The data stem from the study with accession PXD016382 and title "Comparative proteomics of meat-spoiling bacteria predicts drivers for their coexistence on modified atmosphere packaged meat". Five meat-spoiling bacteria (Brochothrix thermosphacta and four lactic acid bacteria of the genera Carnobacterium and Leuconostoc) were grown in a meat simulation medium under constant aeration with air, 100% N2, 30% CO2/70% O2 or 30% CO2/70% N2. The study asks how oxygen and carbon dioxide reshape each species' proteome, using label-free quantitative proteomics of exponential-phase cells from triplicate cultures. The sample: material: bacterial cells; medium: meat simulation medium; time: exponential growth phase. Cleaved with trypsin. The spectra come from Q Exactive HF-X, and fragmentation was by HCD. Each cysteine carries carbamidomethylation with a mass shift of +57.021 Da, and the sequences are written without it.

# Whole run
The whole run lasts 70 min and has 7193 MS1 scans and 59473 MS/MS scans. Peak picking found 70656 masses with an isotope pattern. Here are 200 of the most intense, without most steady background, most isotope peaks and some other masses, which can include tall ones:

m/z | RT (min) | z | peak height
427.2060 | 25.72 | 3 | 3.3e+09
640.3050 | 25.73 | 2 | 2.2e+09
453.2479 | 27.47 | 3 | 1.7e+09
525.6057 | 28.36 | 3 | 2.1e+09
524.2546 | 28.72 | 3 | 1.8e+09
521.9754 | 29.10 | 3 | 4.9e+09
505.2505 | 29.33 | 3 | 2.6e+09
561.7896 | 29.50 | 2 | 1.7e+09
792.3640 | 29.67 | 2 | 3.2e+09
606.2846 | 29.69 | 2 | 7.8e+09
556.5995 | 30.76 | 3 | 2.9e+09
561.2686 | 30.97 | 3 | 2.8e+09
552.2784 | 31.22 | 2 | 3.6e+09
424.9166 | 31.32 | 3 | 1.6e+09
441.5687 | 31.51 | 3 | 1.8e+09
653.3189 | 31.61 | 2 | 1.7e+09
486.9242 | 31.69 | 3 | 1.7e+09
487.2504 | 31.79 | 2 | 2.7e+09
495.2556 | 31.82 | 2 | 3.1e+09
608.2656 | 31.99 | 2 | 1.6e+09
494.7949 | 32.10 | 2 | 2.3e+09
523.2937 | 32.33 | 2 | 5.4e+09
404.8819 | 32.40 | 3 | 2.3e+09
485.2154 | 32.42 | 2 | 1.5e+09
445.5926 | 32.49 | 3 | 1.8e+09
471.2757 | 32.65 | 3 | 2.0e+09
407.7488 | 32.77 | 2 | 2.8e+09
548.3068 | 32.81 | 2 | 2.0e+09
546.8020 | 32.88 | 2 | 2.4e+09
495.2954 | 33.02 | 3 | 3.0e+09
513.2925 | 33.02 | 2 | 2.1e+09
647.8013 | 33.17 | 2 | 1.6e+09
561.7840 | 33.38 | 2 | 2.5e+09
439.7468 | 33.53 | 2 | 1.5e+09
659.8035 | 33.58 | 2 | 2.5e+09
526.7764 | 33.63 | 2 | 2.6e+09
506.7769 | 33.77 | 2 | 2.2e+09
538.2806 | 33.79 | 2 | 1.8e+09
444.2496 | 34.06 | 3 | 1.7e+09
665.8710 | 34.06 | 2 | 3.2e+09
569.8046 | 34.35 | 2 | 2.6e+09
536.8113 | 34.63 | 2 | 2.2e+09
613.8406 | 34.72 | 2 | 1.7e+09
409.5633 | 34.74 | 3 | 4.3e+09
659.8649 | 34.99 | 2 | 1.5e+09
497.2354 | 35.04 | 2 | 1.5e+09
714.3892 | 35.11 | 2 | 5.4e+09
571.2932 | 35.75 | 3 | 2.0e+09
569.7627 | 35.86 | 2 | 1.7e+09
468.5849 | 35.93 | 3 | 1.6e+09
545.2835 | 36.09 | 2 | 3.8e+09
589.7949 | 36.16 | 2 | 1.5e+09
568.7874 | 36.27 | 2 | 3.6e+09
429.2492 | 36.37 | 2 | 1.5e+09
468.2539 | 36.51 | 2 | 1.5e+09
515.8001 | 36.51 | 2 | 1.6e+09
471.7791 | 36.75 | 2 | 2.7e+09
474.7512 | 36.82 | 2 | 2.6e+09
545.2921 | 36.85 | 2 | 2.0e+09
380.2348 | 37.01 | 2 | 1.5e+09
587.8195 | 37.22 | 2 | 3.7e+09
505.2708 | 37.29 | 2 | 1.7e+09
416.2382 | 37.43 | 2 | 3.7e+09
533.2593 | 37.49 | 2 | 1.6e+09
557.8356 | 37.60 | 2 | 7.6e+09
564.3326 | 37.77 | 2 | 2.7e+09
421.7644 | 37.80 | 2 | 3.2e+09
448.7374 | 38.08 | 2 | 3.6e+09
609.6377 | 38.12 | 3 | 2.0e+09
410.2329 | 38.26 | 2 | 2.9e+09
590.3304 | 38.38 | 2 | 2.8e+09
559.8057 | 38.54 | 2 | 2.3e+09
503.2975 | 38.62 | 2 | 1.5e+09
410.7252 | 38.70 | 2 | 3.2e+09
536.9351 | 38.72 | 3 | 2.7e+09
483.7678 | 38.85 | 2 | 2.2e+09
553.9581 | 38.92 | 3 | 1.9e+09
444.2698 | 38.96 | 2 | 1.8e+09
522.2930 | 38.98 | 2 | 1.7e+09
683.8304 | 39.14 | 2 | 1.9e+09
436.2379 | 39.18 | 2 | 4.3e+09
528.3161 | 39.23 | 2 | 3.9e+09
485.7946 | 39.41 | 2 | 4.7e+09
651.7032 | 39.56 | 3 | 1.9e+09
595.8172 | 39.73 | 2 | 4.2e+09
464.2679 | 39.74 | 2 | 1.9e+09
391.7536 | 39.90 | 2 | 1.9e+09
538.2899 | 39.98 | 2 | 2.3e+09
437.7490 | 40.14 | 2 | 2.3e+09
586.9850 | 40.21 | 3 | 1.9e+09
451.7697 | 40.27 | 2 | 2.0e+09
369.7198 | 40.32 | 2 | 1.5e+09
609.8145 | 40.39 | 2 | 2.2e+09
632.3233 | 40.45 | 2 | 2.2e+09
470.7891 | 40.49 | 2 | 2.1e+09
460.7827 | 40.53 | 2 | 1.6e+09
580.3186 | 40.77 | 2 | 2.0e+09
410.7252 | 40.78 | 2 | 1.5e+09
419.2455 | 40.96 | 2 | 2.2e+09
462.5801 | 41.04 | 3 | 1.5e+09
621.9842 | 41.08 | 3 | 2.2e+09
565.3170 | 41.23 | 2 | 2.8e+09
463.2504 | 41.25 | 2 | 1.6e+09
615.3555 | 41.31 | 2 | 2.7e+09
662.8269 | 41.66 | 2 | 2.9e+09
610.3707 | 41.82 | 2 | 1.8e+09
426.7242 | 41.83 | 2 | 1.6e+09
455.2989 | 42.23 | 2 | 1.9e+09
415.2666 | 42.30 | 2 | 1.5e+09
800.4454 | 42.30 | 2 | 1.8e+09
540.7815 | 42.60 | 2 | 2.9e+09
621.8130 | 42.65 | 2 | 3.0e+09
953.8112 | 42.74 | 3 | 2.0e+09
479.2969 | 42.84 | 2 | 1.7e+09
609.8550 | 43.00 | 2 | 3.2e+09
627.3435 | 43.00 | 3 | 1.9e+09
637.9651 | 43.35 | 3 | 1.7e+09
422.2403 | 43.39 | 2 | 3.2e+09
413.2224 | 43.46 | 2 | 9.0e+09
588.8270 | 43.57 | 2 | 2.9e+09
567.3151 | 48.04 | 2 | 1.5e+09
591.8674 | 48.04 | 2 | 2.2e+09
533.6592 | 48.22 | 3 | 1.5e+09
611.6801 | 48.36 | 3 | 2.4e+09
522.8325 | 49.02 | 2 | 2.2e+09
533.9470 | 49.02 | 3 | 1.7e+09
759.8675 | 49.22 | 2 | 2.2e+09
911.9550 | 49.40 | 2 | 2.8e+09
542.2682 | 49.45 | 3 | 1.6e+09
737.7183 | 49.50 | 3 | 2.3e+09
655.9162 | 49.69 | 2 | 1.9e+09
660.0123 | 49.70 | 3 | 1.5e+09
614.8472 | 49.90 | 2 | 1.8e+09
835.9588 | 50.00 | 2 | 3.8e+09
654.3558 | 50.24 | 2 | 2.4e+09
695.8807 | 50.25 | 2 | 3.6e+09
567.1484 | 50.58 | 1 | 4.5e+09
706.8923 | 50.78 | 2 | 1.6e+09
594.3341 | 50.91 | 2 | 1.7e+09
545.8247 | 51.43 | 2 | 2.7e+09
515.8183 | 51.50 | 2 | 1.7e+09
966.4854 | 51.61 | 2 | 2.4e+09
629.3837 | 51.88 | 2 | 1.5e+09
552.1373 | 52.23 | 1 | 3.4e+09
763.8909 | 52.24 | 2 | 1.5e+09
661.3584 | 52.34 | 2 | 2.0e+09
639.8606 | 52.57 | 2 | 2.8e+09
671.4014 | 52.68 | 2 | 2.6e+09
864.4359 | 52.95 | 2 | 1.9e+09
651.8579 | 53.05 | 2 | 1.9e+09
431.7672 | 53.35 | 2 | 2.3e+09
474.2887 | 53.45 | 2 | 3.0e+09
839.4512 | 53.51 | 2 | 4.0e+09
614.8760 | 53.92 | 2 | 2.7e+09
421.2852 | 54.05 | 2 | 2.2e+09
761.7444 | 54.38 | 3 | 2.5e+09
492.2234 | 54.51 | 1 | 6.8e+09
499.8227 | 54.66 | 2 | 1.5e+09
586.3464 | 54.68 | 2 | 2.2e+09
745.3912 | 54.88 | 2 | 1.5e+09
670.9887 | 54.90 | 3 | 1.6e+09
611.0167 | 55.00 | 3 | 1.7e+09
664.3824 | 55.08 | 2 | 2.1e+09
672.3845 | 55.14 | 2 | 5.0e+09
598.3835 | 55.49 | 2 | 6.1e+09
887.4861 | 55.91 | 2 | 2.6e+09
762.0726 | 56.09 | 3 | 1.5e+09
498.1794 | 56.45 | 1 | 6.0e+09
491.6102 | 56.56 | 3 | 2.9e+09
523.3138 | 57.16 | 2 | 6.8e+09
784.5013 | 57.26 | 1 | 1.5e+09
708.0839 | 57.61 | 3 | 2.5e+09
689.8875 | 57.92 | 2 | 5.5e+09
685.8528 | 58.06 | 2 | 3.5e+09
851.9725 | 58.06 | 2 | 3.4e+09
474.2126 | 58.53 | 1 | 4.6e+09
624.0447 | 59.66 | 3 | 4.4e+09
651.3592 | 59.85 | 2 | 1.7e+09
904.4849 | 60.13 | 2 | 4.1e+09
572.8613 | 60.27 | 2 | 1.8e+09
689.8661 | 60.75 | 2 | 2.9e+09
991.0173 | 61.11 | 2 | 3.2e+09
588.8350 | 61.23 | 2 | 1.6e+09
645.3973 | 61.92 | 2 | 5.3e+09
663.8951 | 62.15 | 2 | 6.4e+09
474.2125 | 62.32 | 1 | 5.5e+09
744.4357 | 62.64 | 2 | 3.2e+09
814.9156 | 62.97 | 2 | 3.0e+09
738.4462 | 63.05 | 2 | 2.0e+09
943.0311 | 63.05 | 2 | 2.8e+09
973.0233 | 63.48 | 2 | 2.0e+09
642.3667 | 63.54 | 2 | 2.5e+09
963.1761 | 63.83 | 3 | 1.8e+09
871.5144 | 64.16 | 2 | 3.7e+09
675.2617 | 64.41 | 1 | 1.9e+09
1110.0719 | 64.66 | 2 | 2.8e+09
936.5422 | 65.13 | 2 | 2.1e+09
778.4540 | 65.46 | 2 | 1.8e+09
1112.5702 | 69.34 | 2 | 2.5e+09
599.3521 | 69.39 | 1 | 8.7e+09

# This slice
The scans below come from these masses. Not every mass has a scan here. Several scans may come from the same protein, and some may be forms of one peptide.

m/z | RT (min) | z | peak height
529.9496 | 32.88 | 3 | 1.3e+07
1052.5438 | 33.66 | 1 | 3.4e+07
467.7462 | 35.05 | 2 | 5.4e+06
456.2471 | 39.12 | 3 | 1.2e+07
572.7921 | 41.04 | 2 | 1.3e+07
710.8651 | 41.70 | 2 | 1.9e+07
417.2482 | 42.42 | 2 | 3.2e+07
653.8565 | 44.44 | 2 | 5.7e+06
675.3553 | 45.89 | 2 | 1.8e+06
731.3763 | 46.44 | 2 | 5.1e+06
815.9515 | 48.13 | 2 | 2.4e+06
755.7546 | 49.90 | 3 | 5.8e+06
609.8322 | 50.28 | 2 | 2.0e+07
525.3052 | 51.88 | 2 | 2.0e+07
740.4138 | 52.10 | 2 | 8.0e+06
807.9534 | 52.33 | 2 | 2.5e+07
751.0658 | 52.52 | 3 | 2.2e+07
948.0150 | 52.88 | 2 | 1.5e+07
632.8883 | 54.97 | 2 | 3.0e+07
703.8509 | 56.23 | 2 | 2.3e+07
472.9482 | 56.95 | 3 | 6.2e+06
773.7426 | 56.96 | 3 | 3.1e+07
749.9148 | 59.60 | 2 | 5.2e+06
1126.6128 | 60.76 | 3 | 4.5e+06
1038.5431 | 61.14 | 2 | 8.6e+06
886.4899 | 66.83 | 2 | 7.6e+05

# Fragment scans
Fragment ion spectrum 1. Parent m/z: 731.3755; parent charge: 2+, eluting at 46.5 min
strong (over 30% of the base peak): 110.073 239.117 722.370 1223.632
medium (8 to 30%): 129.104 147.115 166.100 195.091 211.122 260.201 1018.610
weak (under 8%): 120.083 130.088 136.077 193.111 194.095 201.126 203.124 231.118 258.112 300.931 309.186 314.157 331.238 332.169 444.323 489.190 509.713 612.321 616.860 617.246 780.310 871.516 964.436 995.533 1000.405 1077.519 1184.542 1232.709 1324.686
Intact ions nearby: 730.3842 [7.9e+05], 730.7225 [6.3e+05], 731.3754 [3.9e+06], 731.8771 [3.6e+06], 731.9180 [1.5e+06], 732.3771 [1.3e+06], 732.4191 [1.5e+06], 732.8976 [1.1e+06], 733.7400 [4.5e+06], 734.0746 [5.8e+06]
Proposed peptide: HTPMMEQYLAIK
Reliability: 99%
Identified fragments:
m/z 147.115: y(1)
m/z 260.201: y(2)
m/z 331.238: y(3)
m/z 444.323: y(4)
m/z 995.533: y(8)
m/z 1223.632: y(10)
m/z 612.321: y(10)²⁺
m/z 1324.686: y(11)
m/z 239.117: b(2)
m/z 509.713: b(8)²⁺
m/z 129.104: y(1)-H2O
m/z 130.088: y(1)-NH3
m/z 1184.542: b(10)-H2O
m/z 211.122: a(2)
m/z 722.370: p-H2O²⁺
m/z 258.112: internal-EQ
m/z 489.190: internal-PMME
m/z 617.246: internal-PMMEQ
m/z 110.073: imm H
m/z 136.077: imm Y

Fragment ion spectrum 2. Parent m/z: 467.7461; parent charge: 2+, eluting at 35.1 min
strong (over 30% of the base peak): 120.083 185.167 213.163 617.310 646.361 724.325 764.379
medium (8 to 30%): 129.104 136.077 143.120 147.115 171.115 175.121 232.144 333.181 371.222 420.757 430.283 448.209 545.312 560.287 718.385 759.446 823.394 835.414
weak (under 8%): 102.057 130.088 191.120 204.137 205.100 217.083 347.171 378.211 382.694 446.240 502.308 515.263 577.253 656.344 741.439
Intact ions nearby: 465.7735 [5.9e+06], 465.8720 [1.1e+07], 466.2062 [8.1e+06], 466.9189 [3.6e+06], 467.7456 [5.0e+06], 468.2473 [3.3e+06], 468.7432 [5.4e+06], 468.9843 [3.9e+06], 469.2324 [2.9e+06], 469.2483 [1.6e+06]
Proposed peptide: VAFGNVN(deam)GR
Reliability: 99%
Identified fragments:
m/z 175.121: y(1)
m/z 232.144: y(2)
m/z 347.171: y(3)
m/z 446.240: y(4)
m/z 560.287: y(5)
m/z 617.310: y(6)
m/z 764.379: y(7)
m/z 382.694: y(7)²⁺
m/z 835.414: y(8)
m/z 171.115: b(2)
m/z 143.120: a(2)
m/z 120.083: imm F

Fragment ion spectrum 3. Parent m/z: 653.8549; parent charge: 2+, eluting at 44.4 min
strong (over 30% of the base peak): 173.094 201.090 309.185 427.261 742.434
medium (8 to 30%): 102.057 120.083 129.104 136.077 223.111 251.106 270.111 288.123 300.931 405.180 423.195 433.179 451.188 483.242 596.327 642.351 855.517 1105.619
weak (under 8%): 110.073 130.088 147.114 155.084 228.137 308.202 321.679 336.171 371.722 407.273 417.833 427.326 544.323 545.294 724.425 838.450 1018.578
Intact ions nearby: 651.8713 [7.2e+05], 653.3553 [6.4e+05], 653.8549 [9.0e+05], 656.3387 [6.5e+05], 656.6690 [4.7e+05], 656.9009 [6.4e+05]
Proposed peptide: AESYIPTHFLK via the M+1 peak
Reliability: 99%
Identified fragments:
m/z 147.114: y(1)
m/z 407.273: y(3)
m/z 742.434: y(6)
m/z 371.722: y(6)²⁺
m/z 855.517: y(7)
m/z 1018.578: y(8)
m/z 1105.619: y(9)
m/z 201.090: b(2)
m/z 288.123: b(3)
m/z 451.188: b(4)
m/z 129.104: y(1)-H2O
m/z 130.088: y(1)-NH3
m/z 724.425: y(6)-H2O
m/z 270.111: b(3)-H2O
m/z 433.179: b(4)-H2O
m/z 173.094: a(2)
m/z 423.195: a(4)
m/z 223.111: internal-SY-CO
m/z 251.106: internal-SY
m/z 336.171: internal-PTH
m/z 483.242: internal-PTHF
m/z 596.327: internal-PTHFL
m/z 102.057: imm E
m/z 110.073: imm H
m/z 120.083: imm F
m/z 136.077: imm Y

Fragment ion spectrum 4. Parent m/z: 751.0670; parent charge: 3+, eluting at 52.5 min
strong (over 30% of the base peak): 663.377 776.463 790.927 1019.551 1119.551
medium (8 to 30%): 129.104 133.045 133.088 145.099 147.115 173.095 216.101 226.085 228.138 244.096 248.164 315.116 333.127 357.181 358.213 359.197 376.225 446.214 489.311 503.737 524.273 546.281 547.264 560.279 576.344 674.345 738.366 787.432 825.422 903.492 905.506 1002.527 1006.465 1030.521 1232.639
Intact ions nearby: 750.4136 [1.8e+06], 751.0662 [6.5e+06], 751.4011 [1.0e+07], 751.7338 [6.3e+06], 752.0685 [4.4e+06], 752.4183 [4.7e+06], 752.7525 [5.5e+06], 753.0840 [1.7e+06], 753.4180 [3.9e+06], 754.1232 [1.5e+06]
Proposed peptide: ATCLTSKEDLINELSSIQTK
Reliability: 99%
Identified fragments:
m/z 147.115: y(1)
m/z 248.164: y(2)
m/z 376.225: y(3)
m/z 489.311: y(4)
m/z 576.344: y(5)
m/z 663.377: y(6)
m/z 776.463: y(7)
m/z 905.506: y(8)
m/z 1019.551: y(9)
m/z 903.492: y(16)²⁺
m/z 173.095: b(2)
m/z 333.127: b(3)
m/z 446.214: b(4)
m/z 547.264: b(5)
m/z 1006.465: b(9)
m/z 503.737: b(9)²⁺
m/z 1119.551: b(10)
m/z 560.279: b(10)²⁺
m/z 1232.639: b(11)
m/z 738.366: b(13)²⁺
m/z 129.104: y(1)-H2O
m/z 358.213: y(3)-H2O
m/z 359.197: y(3)-NH3
m/z 1002.527: y(9)-NH3
m/z 315.116: b(3)-H2O
m/z 145.099: a(2)
m/z 216.101: internal-NE-CO
m/z 226.085: internal-NE-H2O
m/z 228.138: internal-IN
m/z 244.096: internal-NE
m/z 357.181: internal-INE
m/z 133.045: imm C(cam)

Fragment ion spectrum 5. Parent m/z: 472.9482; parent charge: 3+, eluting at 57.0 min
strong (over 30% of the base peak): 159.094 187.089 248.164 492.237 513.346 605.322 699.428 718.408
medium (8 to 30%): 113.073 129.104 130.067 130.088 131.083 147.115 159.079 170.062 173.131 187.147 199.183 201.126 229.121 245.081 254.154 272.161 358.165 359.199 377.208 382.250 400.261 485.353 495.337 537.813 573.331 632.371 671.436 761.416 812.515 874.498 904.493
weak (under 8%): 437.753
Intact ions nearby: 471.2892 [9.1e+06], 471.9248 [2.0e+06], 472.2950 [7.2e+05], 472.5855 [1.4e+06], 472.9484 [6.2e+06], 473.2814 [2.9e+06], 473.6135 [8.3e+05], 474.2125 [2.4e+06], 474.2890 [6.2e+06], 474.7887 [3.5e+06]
Proposed peptide: KGTLLWLLDETK
Reliability: 99%
Identified fragments:
m/z 147.115: y(1)
m/z 248.164: y(2)
m/z 377.208: y(3)
m/z 492.237: y(4)
m/z 605.322: y(5)
m/z 718.408: y(6)
m/z 904.493: y(7)
m/z 400.261: b(4)
m/z 513.346: b(5)
m/z 699.428: b(6)
m/z 812.515: b(7)
m/z 129.104: y(1)-H2O
m/z 130.088: y(1)-NH3
m/z 359.199: y(3)-H2O
m/z 382.250: b(4)-H2O
m/z 495.337: b(5)-H2O
m/z 485.353: a(5)
m/z 671.436: a(6)
m/z 131.083: internal-GT-CO
m/z 159.079: internal-GT
m/z 201.126: internal-LD-CO
m/z 229.121: internal-LD
m/z 245.081: internal-DE
m/z 358.165: internal-LDE
m/z 159.094: imm W

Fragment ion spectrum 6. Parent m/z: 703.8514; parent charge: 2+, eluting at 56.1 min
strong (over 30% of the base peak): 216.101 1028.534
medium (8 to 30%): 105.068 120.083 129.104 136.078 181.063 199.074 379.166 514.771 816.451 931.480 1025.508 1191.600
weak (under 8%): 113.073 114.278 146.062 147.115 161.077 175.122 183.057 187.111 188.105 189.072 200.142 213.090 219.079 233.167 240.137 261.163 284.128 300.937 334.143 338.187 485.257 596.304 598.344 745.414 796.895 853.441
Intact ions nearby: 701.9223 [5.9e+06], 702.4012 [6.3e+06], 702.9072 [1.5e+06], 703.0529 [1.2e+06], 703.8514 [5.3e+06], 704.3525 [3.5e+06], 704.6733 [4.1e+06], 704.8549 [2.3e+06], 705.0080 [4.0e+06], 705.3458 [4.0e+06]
Proposed peptide: SQYPDAFLFYR
Reliability: 99%
Identified fragments:
m/z 175.122: y(1)
m/z 338.187: y(2)
m/z 485.257: y(3)
m/z 598.344: y(4)
m/z 745.414: y(5)
m/z 816.451: y(6)
m/z 931.480: y(7)
m/z 1028.534: y(8)
m/z 514.771: y(8)²⁺
m/z 1191.600: y(9)
m/z 596.304: y(9)²⁺
m/z 216.101: b(2)
m/z 379.166: b(3)
m/z 199.074: b(2)-NH3
m/z 188.105: a(2)
m/z 213.090: internal-PD
m/z 233.167: internal-FL-CO
m/z 261.163: internal-FL
m/z 284.128: internal-PDA
m/z 334.143: internal-DAF
m/z 120.083: imm F
m/z 136.078: imm Y

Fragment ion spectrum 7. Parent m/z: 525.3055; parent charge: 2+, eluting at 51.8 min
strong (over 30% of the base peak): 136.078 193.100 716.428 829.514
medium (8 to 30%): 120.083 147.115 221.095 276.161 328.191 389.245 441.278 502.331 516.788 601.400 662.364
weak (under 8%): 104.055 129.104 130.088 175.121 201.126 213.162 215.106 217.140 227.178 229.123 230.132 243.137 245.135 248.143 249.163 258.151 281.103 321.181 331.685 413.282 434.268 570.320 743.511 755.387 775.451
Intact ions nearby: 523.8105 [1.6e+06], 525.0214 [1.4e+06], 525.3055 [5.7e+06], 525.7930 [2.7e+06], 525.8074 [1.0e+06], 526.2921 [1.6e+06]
Proposed peptide: GYIDVLIEK
Reliability: 99%
Identified fragments:
m/z 147.115: y(1)
m/z 276.161: y(2)
m/z 389.245: y(3)
m/z 502.331: y(4)
m/z 601.400: y(5)
m/z 716.428: y(6)
m/z 829.514: y(7)
m/z 221.095: b(2)
m/z 129.104: y(1)-H2O
m/z 130.088: y(1)-NH3
m/z 258.151: y(2)-H2O
m/z 193.100: a(2)
m/z 516.788: p-NH3²⁺
m/z 201.126: internal-ID-CO
m/z 213.162: internal-VL
m/z 215.106: internal-DV
m/z 227.178: internal-LI
m/z 229.123: internal-ID
m/z 243.137: internal-IE
m/z 328.191: internal-IDV
m/z 441.278: internal-IDVL
m/z 136.078: imm Y

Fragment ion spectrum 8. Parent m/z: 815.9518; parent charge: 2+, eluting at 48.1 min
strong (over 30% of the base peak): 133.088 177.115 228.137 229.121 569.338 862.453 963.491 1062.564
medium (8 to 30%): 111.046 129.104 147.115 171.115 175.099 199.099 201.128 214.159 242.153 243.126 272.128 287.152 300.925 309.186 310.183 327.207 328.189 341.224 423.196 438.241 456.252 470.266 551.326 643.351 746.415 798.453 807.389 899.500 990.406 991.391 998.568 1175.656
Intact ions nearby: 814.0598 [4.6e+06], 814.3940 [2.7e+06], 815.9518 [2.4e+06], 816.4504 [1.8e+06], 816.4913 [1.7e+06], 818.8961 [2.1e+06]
Proposed peptide: EVVQLVTPGTAIEM(ox)K
Reliability: 99%
Identified fragments:
m/z 147.115: y(1)
m/z 423.196: y(3)
m/z 862.453: y(8)
m/z 963.491: y(9)
m/z 1062.564: y(10)
m/z 1175.656: y(11)
m/z 229.121: b(2)
m/z 328.189: b(3)
m/z 456.252: b(4)
m/z 569.338: b(5)
m/z 129.104: y(1)-H2O
m/z 899.500: y(9)-CH4SO
m/z 998.568: y(10)-CH4SO
m/z 643.351: y(12)-H2O²⁺
m/z 310.183: b(3)-H2O
m/z 438.241: b(4)-H2O
m/z 551.326: b(5)-H2O
m/z 201.128: a(2)
m/z 327.207: internal-VVQ
m/z 341.224: internal-VQL

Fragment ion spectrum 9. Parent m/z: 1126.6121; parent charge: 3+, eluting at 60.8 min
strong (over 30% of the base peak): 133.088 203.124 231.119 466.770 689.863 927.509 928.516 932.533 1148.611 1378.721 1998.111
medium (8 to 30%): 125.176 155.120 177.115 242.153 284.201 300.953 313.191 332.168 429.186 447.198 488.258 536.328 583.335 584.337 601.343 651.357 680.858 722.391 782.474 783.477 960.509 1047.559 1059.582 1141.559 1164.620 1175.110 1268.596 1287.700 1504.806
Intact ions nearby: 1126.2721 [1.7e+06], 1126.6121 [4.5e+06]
Proposed peptide: no confident match

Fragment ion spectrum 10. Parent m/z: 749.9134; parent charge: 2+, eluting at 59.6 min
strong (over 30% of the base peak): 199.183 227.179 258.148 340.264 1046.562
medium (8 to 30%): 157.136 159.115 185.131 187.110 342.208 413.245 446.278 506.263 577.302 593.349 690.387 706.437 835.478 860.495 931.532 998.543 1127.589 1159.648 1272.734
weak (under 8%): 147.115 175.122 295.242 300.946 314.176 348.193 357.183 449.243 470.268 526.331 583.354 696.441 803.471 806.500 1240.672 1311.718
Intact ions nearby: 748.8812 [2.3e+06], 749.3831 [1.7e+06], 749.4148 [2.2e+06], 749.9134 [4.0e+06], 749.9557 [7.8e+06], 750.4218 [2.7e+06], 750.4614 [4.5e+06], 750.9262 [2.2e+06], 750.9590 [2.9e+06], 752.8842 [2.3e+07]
Proposed peptide: SVALEYELFTAVR via the M+1 peak
Reliability: 99%
Identified fragments:
m/z 175.122: y(1)
m/z 446.278: y(4)
m/z 593.349: y(5)
m/z 706.437: y(6)
m/z 835.478: y(7)
m/z 998.543: y(8)
m/z 1127.589: y(9)
m/z 1240.672: y(10)
m/z 1311.718: y(11)
m/z 187.110: b(2)
m/z 258.148: b(3)
m/z 159.115: a(2)
m/z 314.176: internal-ALE
m/z 413.245: internal-VALE

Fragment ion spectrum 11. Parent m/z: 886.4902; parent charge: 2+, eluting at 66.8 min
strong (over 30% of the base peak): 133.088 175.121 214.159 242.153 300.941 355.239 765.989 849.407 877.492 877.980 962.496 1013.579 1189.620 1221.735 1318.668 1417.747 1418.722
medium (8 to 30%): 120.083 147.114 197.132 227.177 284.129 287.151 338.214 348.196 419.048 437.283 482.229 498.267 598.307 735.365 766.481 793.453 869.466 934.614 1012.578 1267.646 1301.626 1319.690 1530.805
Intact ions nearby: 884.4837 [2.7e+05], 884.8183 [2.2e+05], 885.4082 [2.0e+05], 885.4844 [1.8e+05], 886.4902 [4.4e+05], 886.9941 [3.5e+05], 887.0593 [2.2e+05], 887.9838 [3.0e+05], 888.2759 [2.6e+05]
Proposed peptide: QLIVENLINHFFER
Reliability: 99%
Identified fragments:
m/z 175.121: y(1)
m/z 598.307: y(4)
m/z 735.365: y(5)
m/z 849.407: y(6)
m/z 962.496: y(7)
m/z 1189.620: y(9)
m/z 1318.668: y(10)
m/z 1417.747: y(11)
m/z 242.153: b(2)
m/z 355.239: b(3)
m/z 338.214: b(3)-NH3
m/z 437.283: b(4)-NH3
m/z 793.453: b(7)-NH3
m/z 214.159: a(2)
m/z 877.492: p-H2O²⁺
m/z 877.980: p-NH3²⁺
m/z 227.177: internal-LI
m/z 120.083: imm F

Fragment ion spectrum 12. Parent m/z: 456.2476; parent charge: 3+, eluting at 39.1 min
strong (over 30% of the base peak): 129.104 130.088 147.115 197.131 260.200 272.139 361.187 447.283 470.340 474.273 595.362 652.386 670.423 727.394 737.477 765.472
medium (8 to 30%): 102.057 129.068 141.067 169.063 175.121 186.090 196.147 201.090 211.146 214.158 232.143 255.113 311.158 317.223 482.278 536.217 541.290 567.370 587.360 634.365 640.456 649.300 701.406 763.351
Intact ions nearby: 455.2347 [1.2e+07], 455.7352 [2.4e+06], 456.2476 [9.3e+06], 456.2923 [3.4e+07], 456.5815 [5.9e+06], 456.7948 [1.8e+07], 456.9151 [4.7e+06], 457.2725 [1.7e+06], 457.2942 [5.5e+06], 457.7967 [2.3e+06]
Proposed peptide: QGTHEINLLEGR
Reliability: 99%
Identified fragments:
m/z 175.121: y(1)
m/z 232.143: y(2)
m/z 361.187: y(3)
m/z 474.273: y(4)
m/z 587.360: y(5)
m/z 701.406: y(6)
m/z 186.090: b(2)
m/z 169.063: b(2)-NH3
m/z 536.217: b(5)-NH3
m/z 649.300: b(6)-NH3
m/z 763.351: b(7)-NH3
m/z 102.057: imm E
Apparently also in the isolation window: RDPLLGLK, 2+, precursor 456.29. Ions: y(1) 147.115, y(2) 260.200, b(2) 272.139, y(3) 317.223, b(4) 482.278, b(5) 595.362, b(6) 652.386, b(7) 765.472

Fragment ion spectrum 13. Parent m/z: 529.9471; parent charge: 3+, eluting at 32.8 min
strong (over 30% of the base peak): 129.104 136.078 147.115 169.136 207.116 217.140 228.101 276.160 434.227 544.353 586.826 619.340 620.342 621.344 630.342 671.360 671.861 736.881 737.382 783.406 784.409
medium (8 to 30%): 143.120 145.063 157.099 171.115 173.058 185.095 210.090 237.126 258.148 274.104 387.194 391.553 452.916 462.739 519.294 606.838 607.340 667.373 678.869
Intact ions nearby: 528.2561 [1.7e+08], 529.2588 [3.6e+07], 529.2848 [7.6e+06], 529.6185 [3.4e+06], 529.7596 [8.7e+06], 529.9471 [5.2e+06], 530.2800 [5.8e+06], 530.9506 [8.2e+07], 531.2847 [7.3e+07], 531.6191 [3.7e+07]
Proposed peptide: VAICEQVEDPKTAK
Reliability: 60%
Identified fragments:
m/z 147.115: y(1)
m/z 544.353: y(5)
m/z 171.115: b(2)
m/z 143.120: a(2)

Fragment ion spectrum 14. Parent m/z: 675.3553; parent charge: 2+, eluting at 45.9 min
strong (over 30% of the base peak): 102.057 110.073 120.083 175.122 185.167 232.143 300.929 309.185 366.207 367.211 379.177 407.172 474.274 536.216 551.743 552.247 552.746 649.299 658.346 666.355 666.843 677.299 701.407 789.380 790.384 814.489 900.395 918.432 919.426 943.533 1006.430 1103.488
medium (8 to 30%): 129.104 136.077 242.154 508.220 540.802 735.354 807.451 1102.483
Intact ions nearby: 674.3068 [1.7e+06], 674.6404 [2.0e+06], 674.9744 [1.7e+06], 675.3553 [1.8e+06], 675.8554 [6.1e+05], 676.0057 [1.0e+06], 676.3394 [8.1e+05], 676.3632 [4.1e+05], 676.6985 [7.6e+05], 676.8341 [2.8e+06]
Compared with scan 12, the neutral mass is about 17.02 Da lighter. The peaks in common include scan 12's y(1), y(2), y(4) and y(6).
Proposed peptide: (pyro)-QGTHEINLLEGR
Reliability: 99%
Identified fragments:
m/z 175.122: y(1)
m/z 232.143: y(2)
m/z 474.274: y(4)
m/z 701.407: y(6)
m/z 814.489: y(7)
m/z 943.533: y(8)
m/z 540.802: y(9)²⁺
m/z 407.172: b(4)
m/z 536.216: b(5)
m/z 649.299: b(6)
m/z 379.177: a(4)
m/z 508.220: a(5)
m/z 666.843: p-NH3²⁺
m/z 102.057: imm E
m/z 110.073: imm H

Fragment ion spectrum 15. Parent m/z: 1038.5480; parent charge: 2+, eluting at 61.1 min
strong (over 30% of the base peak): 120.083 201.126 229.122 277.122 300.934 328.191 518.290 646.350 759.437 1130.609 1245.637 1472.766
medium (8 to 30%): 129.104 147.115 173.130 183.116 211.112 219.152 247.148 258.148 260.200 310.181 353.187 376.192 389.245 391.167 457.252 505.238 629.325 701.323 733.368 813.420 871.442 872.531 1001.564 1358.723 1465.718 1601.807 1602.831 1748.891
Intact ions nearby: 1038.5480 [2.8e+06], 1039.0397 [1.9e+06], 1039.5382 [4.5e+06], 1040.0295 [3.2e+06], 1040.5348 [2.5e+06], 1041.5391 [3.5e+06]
Proposed peptide: EVVFENLDEELLQEELK
Reliability: 90%
Identified fragments:
m/z 147.115: y(1)
m/z 260.200: y(2)
m/z 389.245: y(3)
m/z 518.290: y(4)
m/z 646.350: y(5)
m/z 759.437: y(6)
m/z 1001.564: y(8)
m/z 1130.609: y(9)
m/z 1245.637: y(10)
m/z 1358.723: y(11)
m/z 1472.766: y(12)
m/z 1601.807: y(13)
m/z 1748.891: y(14)
m/z 229.122: b(2)
m/z 328.191: b(3)
m/z 129.104: y(1)-H2O
m/z 629.325: y(5)-NH3
m/z 211.112: b(2)-H2O
m/z 310.181: b(3)-H2O
m/z 457.252: b(4)-H2O
m/z 701.323: b(6)-NH3
m/z 813.420: b(7)-H2O
m/z 201.126: a(2)
m/z 219.152: internal-VF-CO
m/z 247.148: internal-VF
m/z 277.122: internal-FE
m/z 376.192: internal-VFE
m/z 391.167: internal-FEN
m/z 120.083: imm F

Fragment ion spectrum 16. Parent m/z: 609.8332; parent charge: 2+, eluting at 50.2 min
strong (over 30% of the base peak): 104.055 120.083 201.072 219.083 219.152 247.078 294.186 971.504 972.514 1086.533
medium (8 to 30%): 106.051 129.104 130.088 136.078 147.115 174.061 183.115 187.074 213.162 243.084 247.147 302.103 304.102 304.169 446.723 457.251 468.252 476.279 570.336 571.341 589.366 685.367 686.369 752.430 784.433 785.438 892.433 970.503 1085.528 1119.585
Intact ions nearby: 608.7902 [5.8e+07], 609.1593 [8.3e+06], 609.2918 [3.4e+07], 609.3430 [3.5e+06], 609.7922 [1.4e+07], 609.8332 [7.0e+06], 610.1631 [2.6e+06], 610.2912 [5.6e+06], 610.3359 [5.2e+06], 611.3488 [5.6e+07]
Proposed peptide: VFGYYIEVTK
Reliability: 99%
Identified fragments:
m/z 147.115: y(1)
m/z 476.279: y(4)
m/z 589.366: y(5)
m/z 752.430: y(6)
m/z 972.514: y(8)
m/z 1119.585: y(9)
m/z 247.147: b(2)
m/z 304.169: b(3)
m/z 971.504: b(8)
m/z 129.104: y(1)-H2O
m/z 130.088: y(1)-NH3
m/z 219.152: a(2)
m/z 120.083: imm F
m/z 136.078: imm Y

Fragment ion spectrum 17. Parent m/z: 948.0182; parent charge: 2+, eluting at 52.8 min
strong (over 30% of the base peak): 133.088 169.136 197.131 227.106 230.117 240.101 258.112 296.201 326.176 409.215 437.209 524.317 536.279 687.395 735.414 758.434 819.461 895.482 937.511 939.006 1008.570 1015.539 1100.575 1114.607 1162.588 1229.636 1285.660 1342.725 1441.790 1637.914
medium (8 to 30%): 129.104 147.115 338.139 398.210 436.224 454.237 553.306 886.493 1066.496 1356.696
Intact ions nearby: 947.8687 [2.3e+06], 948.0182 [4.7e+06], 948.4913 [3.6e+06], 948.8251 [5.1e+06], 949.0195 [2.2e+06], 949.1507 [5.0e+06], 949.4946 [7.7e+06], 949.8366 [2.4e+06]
Proposed peptide: QEPVVIDVEQAPQMAIK
Reliability: 99%
Identified fragments:
m/z 147.115: y(1)
m/z 687.395: y(6)
m/z 758.434: y(7)
m/z 886.493: y(8)
m/z 1015.539: y(9)
m/z 1114.607: y(10)
m/z 1229.636: y(11)
m/z 1342.725: y(12)
m/z 1441.790: y(13)
m/z 1637.914: y(15)
m/z 819.461: y(15)²⁺
m/z 258.112: b(2)
m/z 454.237: b(4)
m/z 553.306: b(5)
m/z 129.104: y(1)-H2O
m/z 240.101: b(2)-H2O
m/z 338.139: b(3)-NH3
m/z 436.224: b(4)-H2O
m/z 437.209: b(4)-NH3
m/z 536.279: b(5)-NH3
m/z 230.117: a(2)
m/z 939.006: p-H2O²⁺
m/z 169.136: internal-PV-CO
m/z 197.131: internal-PV
m/z 227.106: internal-EP
m/z 296.201: internal-PVV
m/z 326.176: internal-EPV
m/z 524.317: internal-PVVID

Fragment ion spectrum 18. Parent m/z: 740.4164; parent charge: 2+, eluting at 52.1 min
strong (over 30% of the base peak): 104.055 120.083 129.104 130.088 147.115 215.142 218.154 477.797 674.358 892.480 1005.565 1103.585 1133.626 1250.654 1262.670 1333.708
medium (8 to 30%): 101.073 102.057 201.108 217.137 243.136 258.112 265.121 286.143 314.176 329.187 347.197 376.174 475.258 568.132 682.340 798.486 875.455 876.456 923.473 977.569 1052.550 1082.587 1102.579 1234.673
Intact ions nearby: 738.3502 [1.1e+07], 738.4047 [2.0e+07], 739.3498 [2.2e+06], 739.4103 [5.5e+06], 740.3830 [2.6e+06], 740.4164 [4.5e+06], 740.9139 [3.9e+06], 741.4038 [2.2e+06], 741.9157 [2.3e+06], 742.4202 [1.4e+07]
Proposed peptide: (pyro)-QWIDRPLIQEAK
Reliability: 90%
Identified fragments:
m/z 147.115: y(1)
m/z 218.154: y(2)
m/z 347.197: y(3)
m/z 475.258: y(4)
m/z 798.486: y(7)
m/z 477.797: y(8)²⁺
m/z 682.340: b(5)
m/z 892.480: b(7)
m/z 1005.565: b(8)
m/z 1133.626: b(9)
m/z 1262.670: b(10)
m/z 1333.708: b(11)
m/z 129.104: y(1)-H2O
m/z 130.088: y(1)-NH3
m/z 329.187: y(3)-H2O
m/z 875.455: b(7)-NH3
m/z 977.569: a(8)
m/z 1234.673: a(10)
m/z 258.112: internal-QE
m/z 101.073: imm Q
m/z 102.057: imm E

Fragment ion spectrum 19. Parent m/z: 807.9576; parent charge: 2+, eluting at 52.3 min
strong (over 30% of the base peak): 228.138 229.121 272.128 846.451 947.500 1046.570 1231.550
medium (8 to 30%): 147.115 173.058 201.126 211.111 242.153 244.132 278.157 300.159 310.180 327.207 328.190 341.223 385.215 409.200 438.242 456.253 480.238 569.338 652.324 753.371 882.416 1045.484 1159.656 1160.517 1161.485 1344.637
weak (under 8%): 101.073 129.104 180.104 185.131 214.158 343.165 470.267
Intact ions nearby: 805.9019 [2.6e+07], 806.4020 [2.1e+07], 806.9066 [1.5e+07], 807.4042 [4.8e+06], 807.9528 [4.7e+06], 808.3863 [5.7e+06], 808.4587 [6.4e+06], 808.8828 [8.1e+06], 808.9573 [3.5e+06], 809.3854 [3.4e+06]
Compared with scan 8, the neutral mass is about 15.99 Da lighter. Recurring here: scan 8's b(2), b(3), b(4), b(5) and y(1). Moved by the same mass: scan 8's y(8) to 846.451, y(9) to 947.500, y(10) to 1046.570, y(11) to 1159.656.
Proposed peptide: EVVQLVTPGTAIEMK
Reliability: 99%
Identified fragments:
m/z 147.115: y(1)
m/z 278.157: y(2)
m/z 846.451: y(8)
m/z 947.500: y(9)
m/z 1046.570: y(10)
m/z 1159.656: y(11)
m/z 229.121: b(2)
m/z 328.190: b(3)
m/z 456.253: b(4)
m/z 569.338: b(5)
m/z 129.104: y(1)-H2O
m/z 211.111: b(2)-H2O
m/z 310.180: b(3)-H2O
m/z 438.242: b(4)-H2O
m/z 201.126: a(2)
m/z 185.131: internal-AI
m/z 214.158: internal-QL-CO
m/z 228.138: internal-VQ
m/z 242.153: internal-QL
m/z 327.207: internal-VVQ
m/z 341.223: internal-VQL
m/z 101.073: imm Q
Apparently also in the isolation window: DGVIADYETTAAMMK, 2+, precursor 808.38. Ions: b(2) 173.058, b(3) 272.128, b(4) 385.215, y(3) 409.200, y(4) 480.238, y(6) 652.324, y(7) 753.371, y(8) 882.416, y(9) 1045.484, y(10) 1160.517, y(11) 1231.550, y(12) 1344.637

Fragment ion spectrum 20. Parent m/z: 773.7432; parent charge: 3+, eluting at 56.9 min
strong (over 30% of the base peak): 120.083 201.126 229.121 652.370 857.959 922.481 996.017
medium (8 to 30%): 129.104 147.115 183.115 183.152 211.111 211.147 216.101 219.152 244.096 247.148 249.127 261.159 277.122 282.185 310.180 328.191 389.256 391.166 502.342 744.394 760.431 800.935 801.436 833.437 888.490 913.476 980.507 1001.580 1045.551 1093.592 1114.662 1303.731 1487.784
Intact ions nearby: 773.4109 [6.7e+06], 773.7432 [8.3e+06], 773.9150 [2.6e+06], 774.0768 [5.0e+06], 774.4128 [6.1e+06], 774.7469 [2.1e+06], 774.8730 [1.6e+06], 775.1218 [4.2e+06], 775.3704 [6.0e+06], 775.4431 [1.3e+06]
Proposed peptide: EVVFENLDEELLQEELKNK via the M+1 peak
Reliability: 99%
Identified fragments:
m/z 147.115: y(1)
m/z 261.159: y(2)
m/z 389.256: y(3)
m/z 502.342: y(4)
m/z 760.431: y(6)
m/z 888.490: y(7)
m/z 1001.580: y(8)
m/z 1114.662: y(9)
m/z 1487.784: y(12)
m/z 744.394: y(12)²⁺
m/z 800.935: y(13)²⁺
m/z 857.959: y(14)²⁺
m/z 922.481: y(15)²⁺
m/z 996.017: y(16)²⁺
m/z 1045.551: y(17)²⁺
m/z 229.121: b(2)
m/z 328.191: b(3)
m/z 129.104: y(1)-H2O
m/z 913.476: y(15)-H2O²⁺
m/z 211.111: b(2)-H2O
m/z 310.180: b(3)-H2O
m/z 201.126: a(2)
m/z 216.101: internal-EN-CO
m/z 219.152: internal-VF-CO
m/z 244.096: internal-EN
m/z 247.148: internal-VF
m/z 249.127: internal-FE-CO
m/z 277.122: internal-FE
m/z 391.166: internal-FEN
m/z 120.083: imm F
m/z 801.436: y(13)²⁺+i

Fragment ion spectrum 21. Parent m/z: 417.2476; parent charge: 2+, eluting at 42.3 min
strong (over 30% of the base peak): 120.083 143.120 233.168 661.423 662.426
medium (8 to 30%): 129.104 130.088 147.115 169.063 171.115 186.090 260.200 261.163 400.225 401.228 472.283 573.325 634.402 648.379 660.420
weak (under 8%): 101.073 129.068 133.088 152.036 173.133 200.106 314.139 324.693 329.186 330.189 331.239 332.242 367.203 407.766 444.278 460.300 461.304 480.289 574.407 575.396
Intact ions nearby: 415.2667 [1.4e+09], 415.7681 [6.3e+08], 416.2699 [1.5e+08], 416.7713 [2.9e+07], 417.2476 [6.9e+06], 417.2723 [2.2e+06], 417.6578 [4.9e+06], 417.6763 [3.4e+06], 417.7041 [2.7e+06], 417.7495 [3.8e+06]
Proposed peptide: FITPDLK
Reliability: 99%
Identified fragments:
m/z 147.115: y(1)
m/z 260.200: y(2)
m/z 472.283: y(4)
m/z 261.163: b(2)
m/z 129.104: y(1)-H2O
m/z 130.088: y(1)-NH3
m/z 233.168: a(2)
m/z 314.139: internal-TPD
m/z 120.083: imm F

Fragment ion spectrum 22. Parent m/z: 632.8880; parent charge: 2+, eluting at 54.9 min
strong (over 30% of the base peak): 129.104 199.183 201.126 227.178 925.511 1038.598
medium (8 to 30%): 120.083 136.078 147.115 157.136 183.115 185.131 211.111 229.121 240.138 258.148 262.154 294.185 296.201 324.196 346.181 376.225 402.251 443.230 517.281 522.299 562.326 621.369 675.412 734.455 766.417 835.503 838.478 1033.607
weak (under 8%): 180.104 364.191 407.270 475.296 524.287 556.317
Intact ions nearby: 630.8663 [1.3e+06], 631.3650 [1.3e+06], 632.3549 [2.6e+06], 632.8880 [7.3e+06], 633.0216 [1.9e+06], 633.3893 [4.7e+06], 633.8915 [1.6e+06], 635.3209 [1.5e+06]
Proposed peptide: LLLSYLSVTQK
Reliability: 99%
Identified fragments:
m/z 147.115: y(1)
m/z 376.225: y(3)
m/z 475.296: y(4)
m/z 562.326: y(5)
m/z 675.412: y(6)
m/z 838.478: y(7)
m/z 925.511: y(8)
m/z 1038.598: y(9)
m/z 227.178: b(2)
m/z 129.104: y(1)-H2O
m/z 258.148: y(2)-NH3
m/z 199.183: a(2)
m/z 183.115: internal-LS-H2O
m/z 201.126: internal-LS
m/z 346.181: internal-LSY-H2O
m/z 364.191: internal-LSY
m/z 136.078: imm Y

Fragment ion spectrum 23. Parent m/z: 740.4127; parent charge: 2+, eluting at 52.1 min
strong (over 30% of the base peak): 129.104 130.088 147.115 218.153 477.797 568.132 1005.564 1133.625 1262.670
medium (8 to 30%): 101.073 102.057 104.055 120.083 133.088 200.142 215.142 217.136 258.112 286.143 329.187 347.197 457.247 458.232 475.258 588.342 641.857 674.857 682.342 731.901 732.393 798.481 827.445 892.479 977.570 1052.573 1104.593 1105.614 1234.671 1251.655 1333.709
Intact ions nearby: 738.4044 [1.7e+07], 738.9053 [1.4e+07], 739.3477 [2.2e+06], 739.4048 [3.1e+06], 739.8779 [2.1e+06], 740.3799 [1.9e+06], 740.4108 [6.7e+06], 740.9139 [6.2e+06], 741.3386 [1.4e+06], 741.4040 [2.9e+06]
Same precursor as scan 18 and at about the same time. Recurring here: scan 18's b(10), b(11), y(1), y(2), y(3), y(4), y(7) and y(8)²⁺.
Proposed peptide: (pyro)-QWIDRPLIQEAK
Reliability: 99%
Identified fragments:
m/z 147.115: y(1)
m/z 218.153: y(2)
m/z 347.197: y(3)
m/z 475.258: y(4)
m/z 588.342: y(5)
m/z 798.481: y(7)
m/z 477.797: y(8)²⁺
m/z 682.342: b(5)
m/z 892.479: b(7)
m/z 1005.564: b(8)
m/z 1133.625: b(9)
m/z 1262.670: b(10)
m/z 1333.709: b(11)
m/z 129.104: y(1)-H2O
m/z 130.088: y(1)-NH3
m/z 200.142: y(2)-H2O
m/z 329.187: y(3)-H2O
m/z 457.247: y(4)-H2O
m/z 458.232: y(4)-NH3
m/z 977.570: a(8)
m/z 1234.671: a(10)
m/z 731.901: p-NH3²⁺
m/z 258.112: internal-QE
m/z 101.073: imm Q
m/z 102.057: imm E

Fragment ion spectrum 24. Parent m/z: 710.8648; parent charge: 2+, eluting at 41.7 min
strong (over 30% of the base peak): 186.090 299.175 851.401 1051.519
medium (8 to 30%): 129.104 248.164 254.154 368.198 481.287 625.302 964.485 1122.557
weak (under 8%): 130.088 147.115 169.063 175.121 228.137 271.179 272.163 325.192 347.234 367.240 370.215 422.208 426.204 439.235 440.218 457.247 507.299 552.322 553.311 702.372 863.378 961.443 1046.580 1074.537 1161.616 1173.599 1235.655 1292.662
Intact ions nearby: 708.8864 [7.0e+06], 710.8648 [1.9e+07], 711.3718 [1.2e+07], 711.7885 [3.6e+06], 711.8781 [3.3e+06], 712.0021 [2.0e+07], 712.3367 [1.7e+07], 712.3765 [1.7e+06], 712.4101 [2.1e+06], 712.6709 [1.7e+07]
Proposed peptide: ANLASLPEGTYER
Reliability: 99%
Identified fragments:
m/z 175.121: y(1)
m/z 625.302: y(5)
m/z 851.401: y(7)
m/z 426.204: y(7)²⁺
m/z 964.485: y(8)
m/z 1051.519: y(9)
m/z 1122.557: y(10)
m/z 186.090: b(2)
m/z 299.175: b(3)
m/z 370.215: b(4)
m/z 457.247: b(5)
m/z 169.063: b(2)-NH3
m/z 439.235: b(5)-H2O
m/z 440.218: b(5)-NH3
m/z 552.322: b(6)-H2O
m/z 553.311: b(6)-NH3
m/z 271.179: a(3)
m/z 228.137: internal-NL
m/z 254.154: internal-LAS-H2O
m/z 272.163: internal-LAS
Apparently also in the isolation window: KMDSLEQELVTK, 2+, precursor 710.87. Ions: y(1) 147.115, y(2) 248.164, y(3) 347.234, b(8) 961.443, y(10) 1161.616, b(10) 1173.599, y(11) 1292.662

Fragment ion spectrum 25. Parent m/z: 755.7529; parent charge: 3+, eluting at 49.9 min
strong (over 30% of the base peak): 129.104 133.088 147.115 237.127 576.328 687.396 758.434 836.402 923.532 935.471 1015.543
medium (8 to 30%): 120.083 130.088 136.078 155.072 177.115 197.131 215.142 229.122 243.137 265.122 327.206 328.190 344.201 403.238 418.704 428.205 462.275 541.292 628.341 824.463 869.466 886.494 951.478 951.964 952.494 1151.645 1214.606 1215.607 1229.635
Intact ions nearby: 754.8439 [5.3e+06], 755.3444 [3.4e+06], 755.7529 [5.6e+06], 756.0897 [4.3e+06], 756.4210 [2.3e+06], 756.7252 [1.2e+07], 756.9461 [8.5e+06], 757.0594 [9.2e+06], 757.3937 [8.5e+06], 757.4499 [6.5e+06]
Relative to scan 17, this peptide measures about 370.22 Da heavier. The peaks in common include that scan's y(1), y(6), y(7), y(8), y(9) and y(11). Moved by the same mass: that scan's b(2) to 628.341 (b(5) here), b(4) to 824.463 (b(7) here), b(5) to 923.532 (b(8) here).
Proposed peptide: LEKQEPVVIDVEQAPQMAIK
Reliability: 99%
Identified fragments:
m/z 147.115: y(1)
m/z 687.396: y(6)
m/z 344.201: y(6)²⁺
m/z 758.434: y(7)
m/z 886.494: y(8)
m/z 1015.543: y(9)
m/z 1229.635: y(11)
m/z 243.137: b(2)
m/z 628.341: b(5)
m/z 824.463: b(7)
m/z 923.532: b(8)
m/z 1151.645: b(10)
m/z 576.328: b(10)²⁺
m/z 129.104: y(1)-H2O
m/z 130.088: y(1)-NH3
m/z 869.466: y(8)-NH3
m/z 177.115: b(3)-H2O²⁺
m/z 215.142: a(2)
m/z 197.131: internal-PV
m/z 229.122: internal-ID
m/z 328.190: internal-VID
m/z 428.205: internal-APQM
m/z 541.292: internal-PQMAI

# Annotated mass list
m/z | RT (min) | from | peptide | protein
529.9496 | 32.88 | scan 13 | VAICEQVEDPKTAK (uncertain) | mutS, if the peptide is right
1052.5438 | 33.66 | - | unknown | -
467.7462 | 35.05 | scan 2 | VAFGNVN(deam)GR | mutS
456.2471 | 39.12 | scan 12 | QGTHEINLLEGR | mutS
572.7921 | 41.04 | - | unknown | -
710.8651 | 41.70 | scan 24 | ANLASLPEGTYER | mutS
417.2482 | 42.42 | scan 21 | FITPDLK | mutS
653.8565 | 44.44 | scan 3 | AESYIPTHFLK via the M+1 peak | mutS
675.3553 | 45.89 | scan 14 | (pyro)-QGTHEINLLEGR | mutS
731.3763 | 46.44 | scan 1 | HTPMMEQYLAIK | mutS
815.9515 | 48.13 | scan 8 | EVVQLVTPGTAIEM(ox)K | mutS
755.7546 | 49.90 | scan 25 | LEKQEPVVIDVEQAPQMAIK | mutS
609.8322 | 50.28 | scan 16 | VFGYYIEVTK | mutS
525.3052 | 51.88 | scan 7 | GYIDVLIEK | mutS
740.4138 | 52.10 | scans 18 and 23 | (pyro)-QWIDRPLIQEAK | mutS
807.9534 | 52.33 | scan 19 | EVVQLVTPGTAIEMK | mutS
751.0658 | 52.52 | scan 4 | ATCLTSKEDLINELSSIQTK | mutS
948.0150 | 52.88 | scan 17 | QEPVVIDVEQAPQMAIK | mutS
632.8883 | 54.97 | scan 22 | LLLSYLSVTQK | mutS
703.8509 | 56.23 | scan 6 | SQYPDAFLFYR | mutS
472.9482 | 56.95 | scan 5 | KGTLLWLLDETK | mutS
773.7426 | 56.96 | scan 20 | EVVFENLDEELLQEELKNK via the M+1 peak | mutS
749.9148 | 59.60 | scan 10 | SVALEYELFTAVR via the M+1 peak | mutS
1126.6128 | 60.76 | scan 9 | unknown | -
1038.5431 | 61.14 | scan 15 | EVVFENLDEELLQEELK | mutS
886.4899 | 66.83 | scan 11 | QLIVENLINHFFER | mutS

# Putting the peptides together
- Scans 1, 2, 3, 4, 5, 6, 7, 8, 10, 11, 12, 14, 15, 16, 17, 18, 19, 20, 21, 22, 23, 24 and 25: 20 peptides of DNA mismatch repair protein MutS (mutS, A0A2R8A1J0). These scans cover residues 7-29, 75-83, 106-120, 155-193, 228-238, 247-257, 278-289, 299-310, 315-328, 348-356, 463-485, 495-501, 514-526, 568-579 and 792-811 of its 872 residues. Scan 13 may belong here too.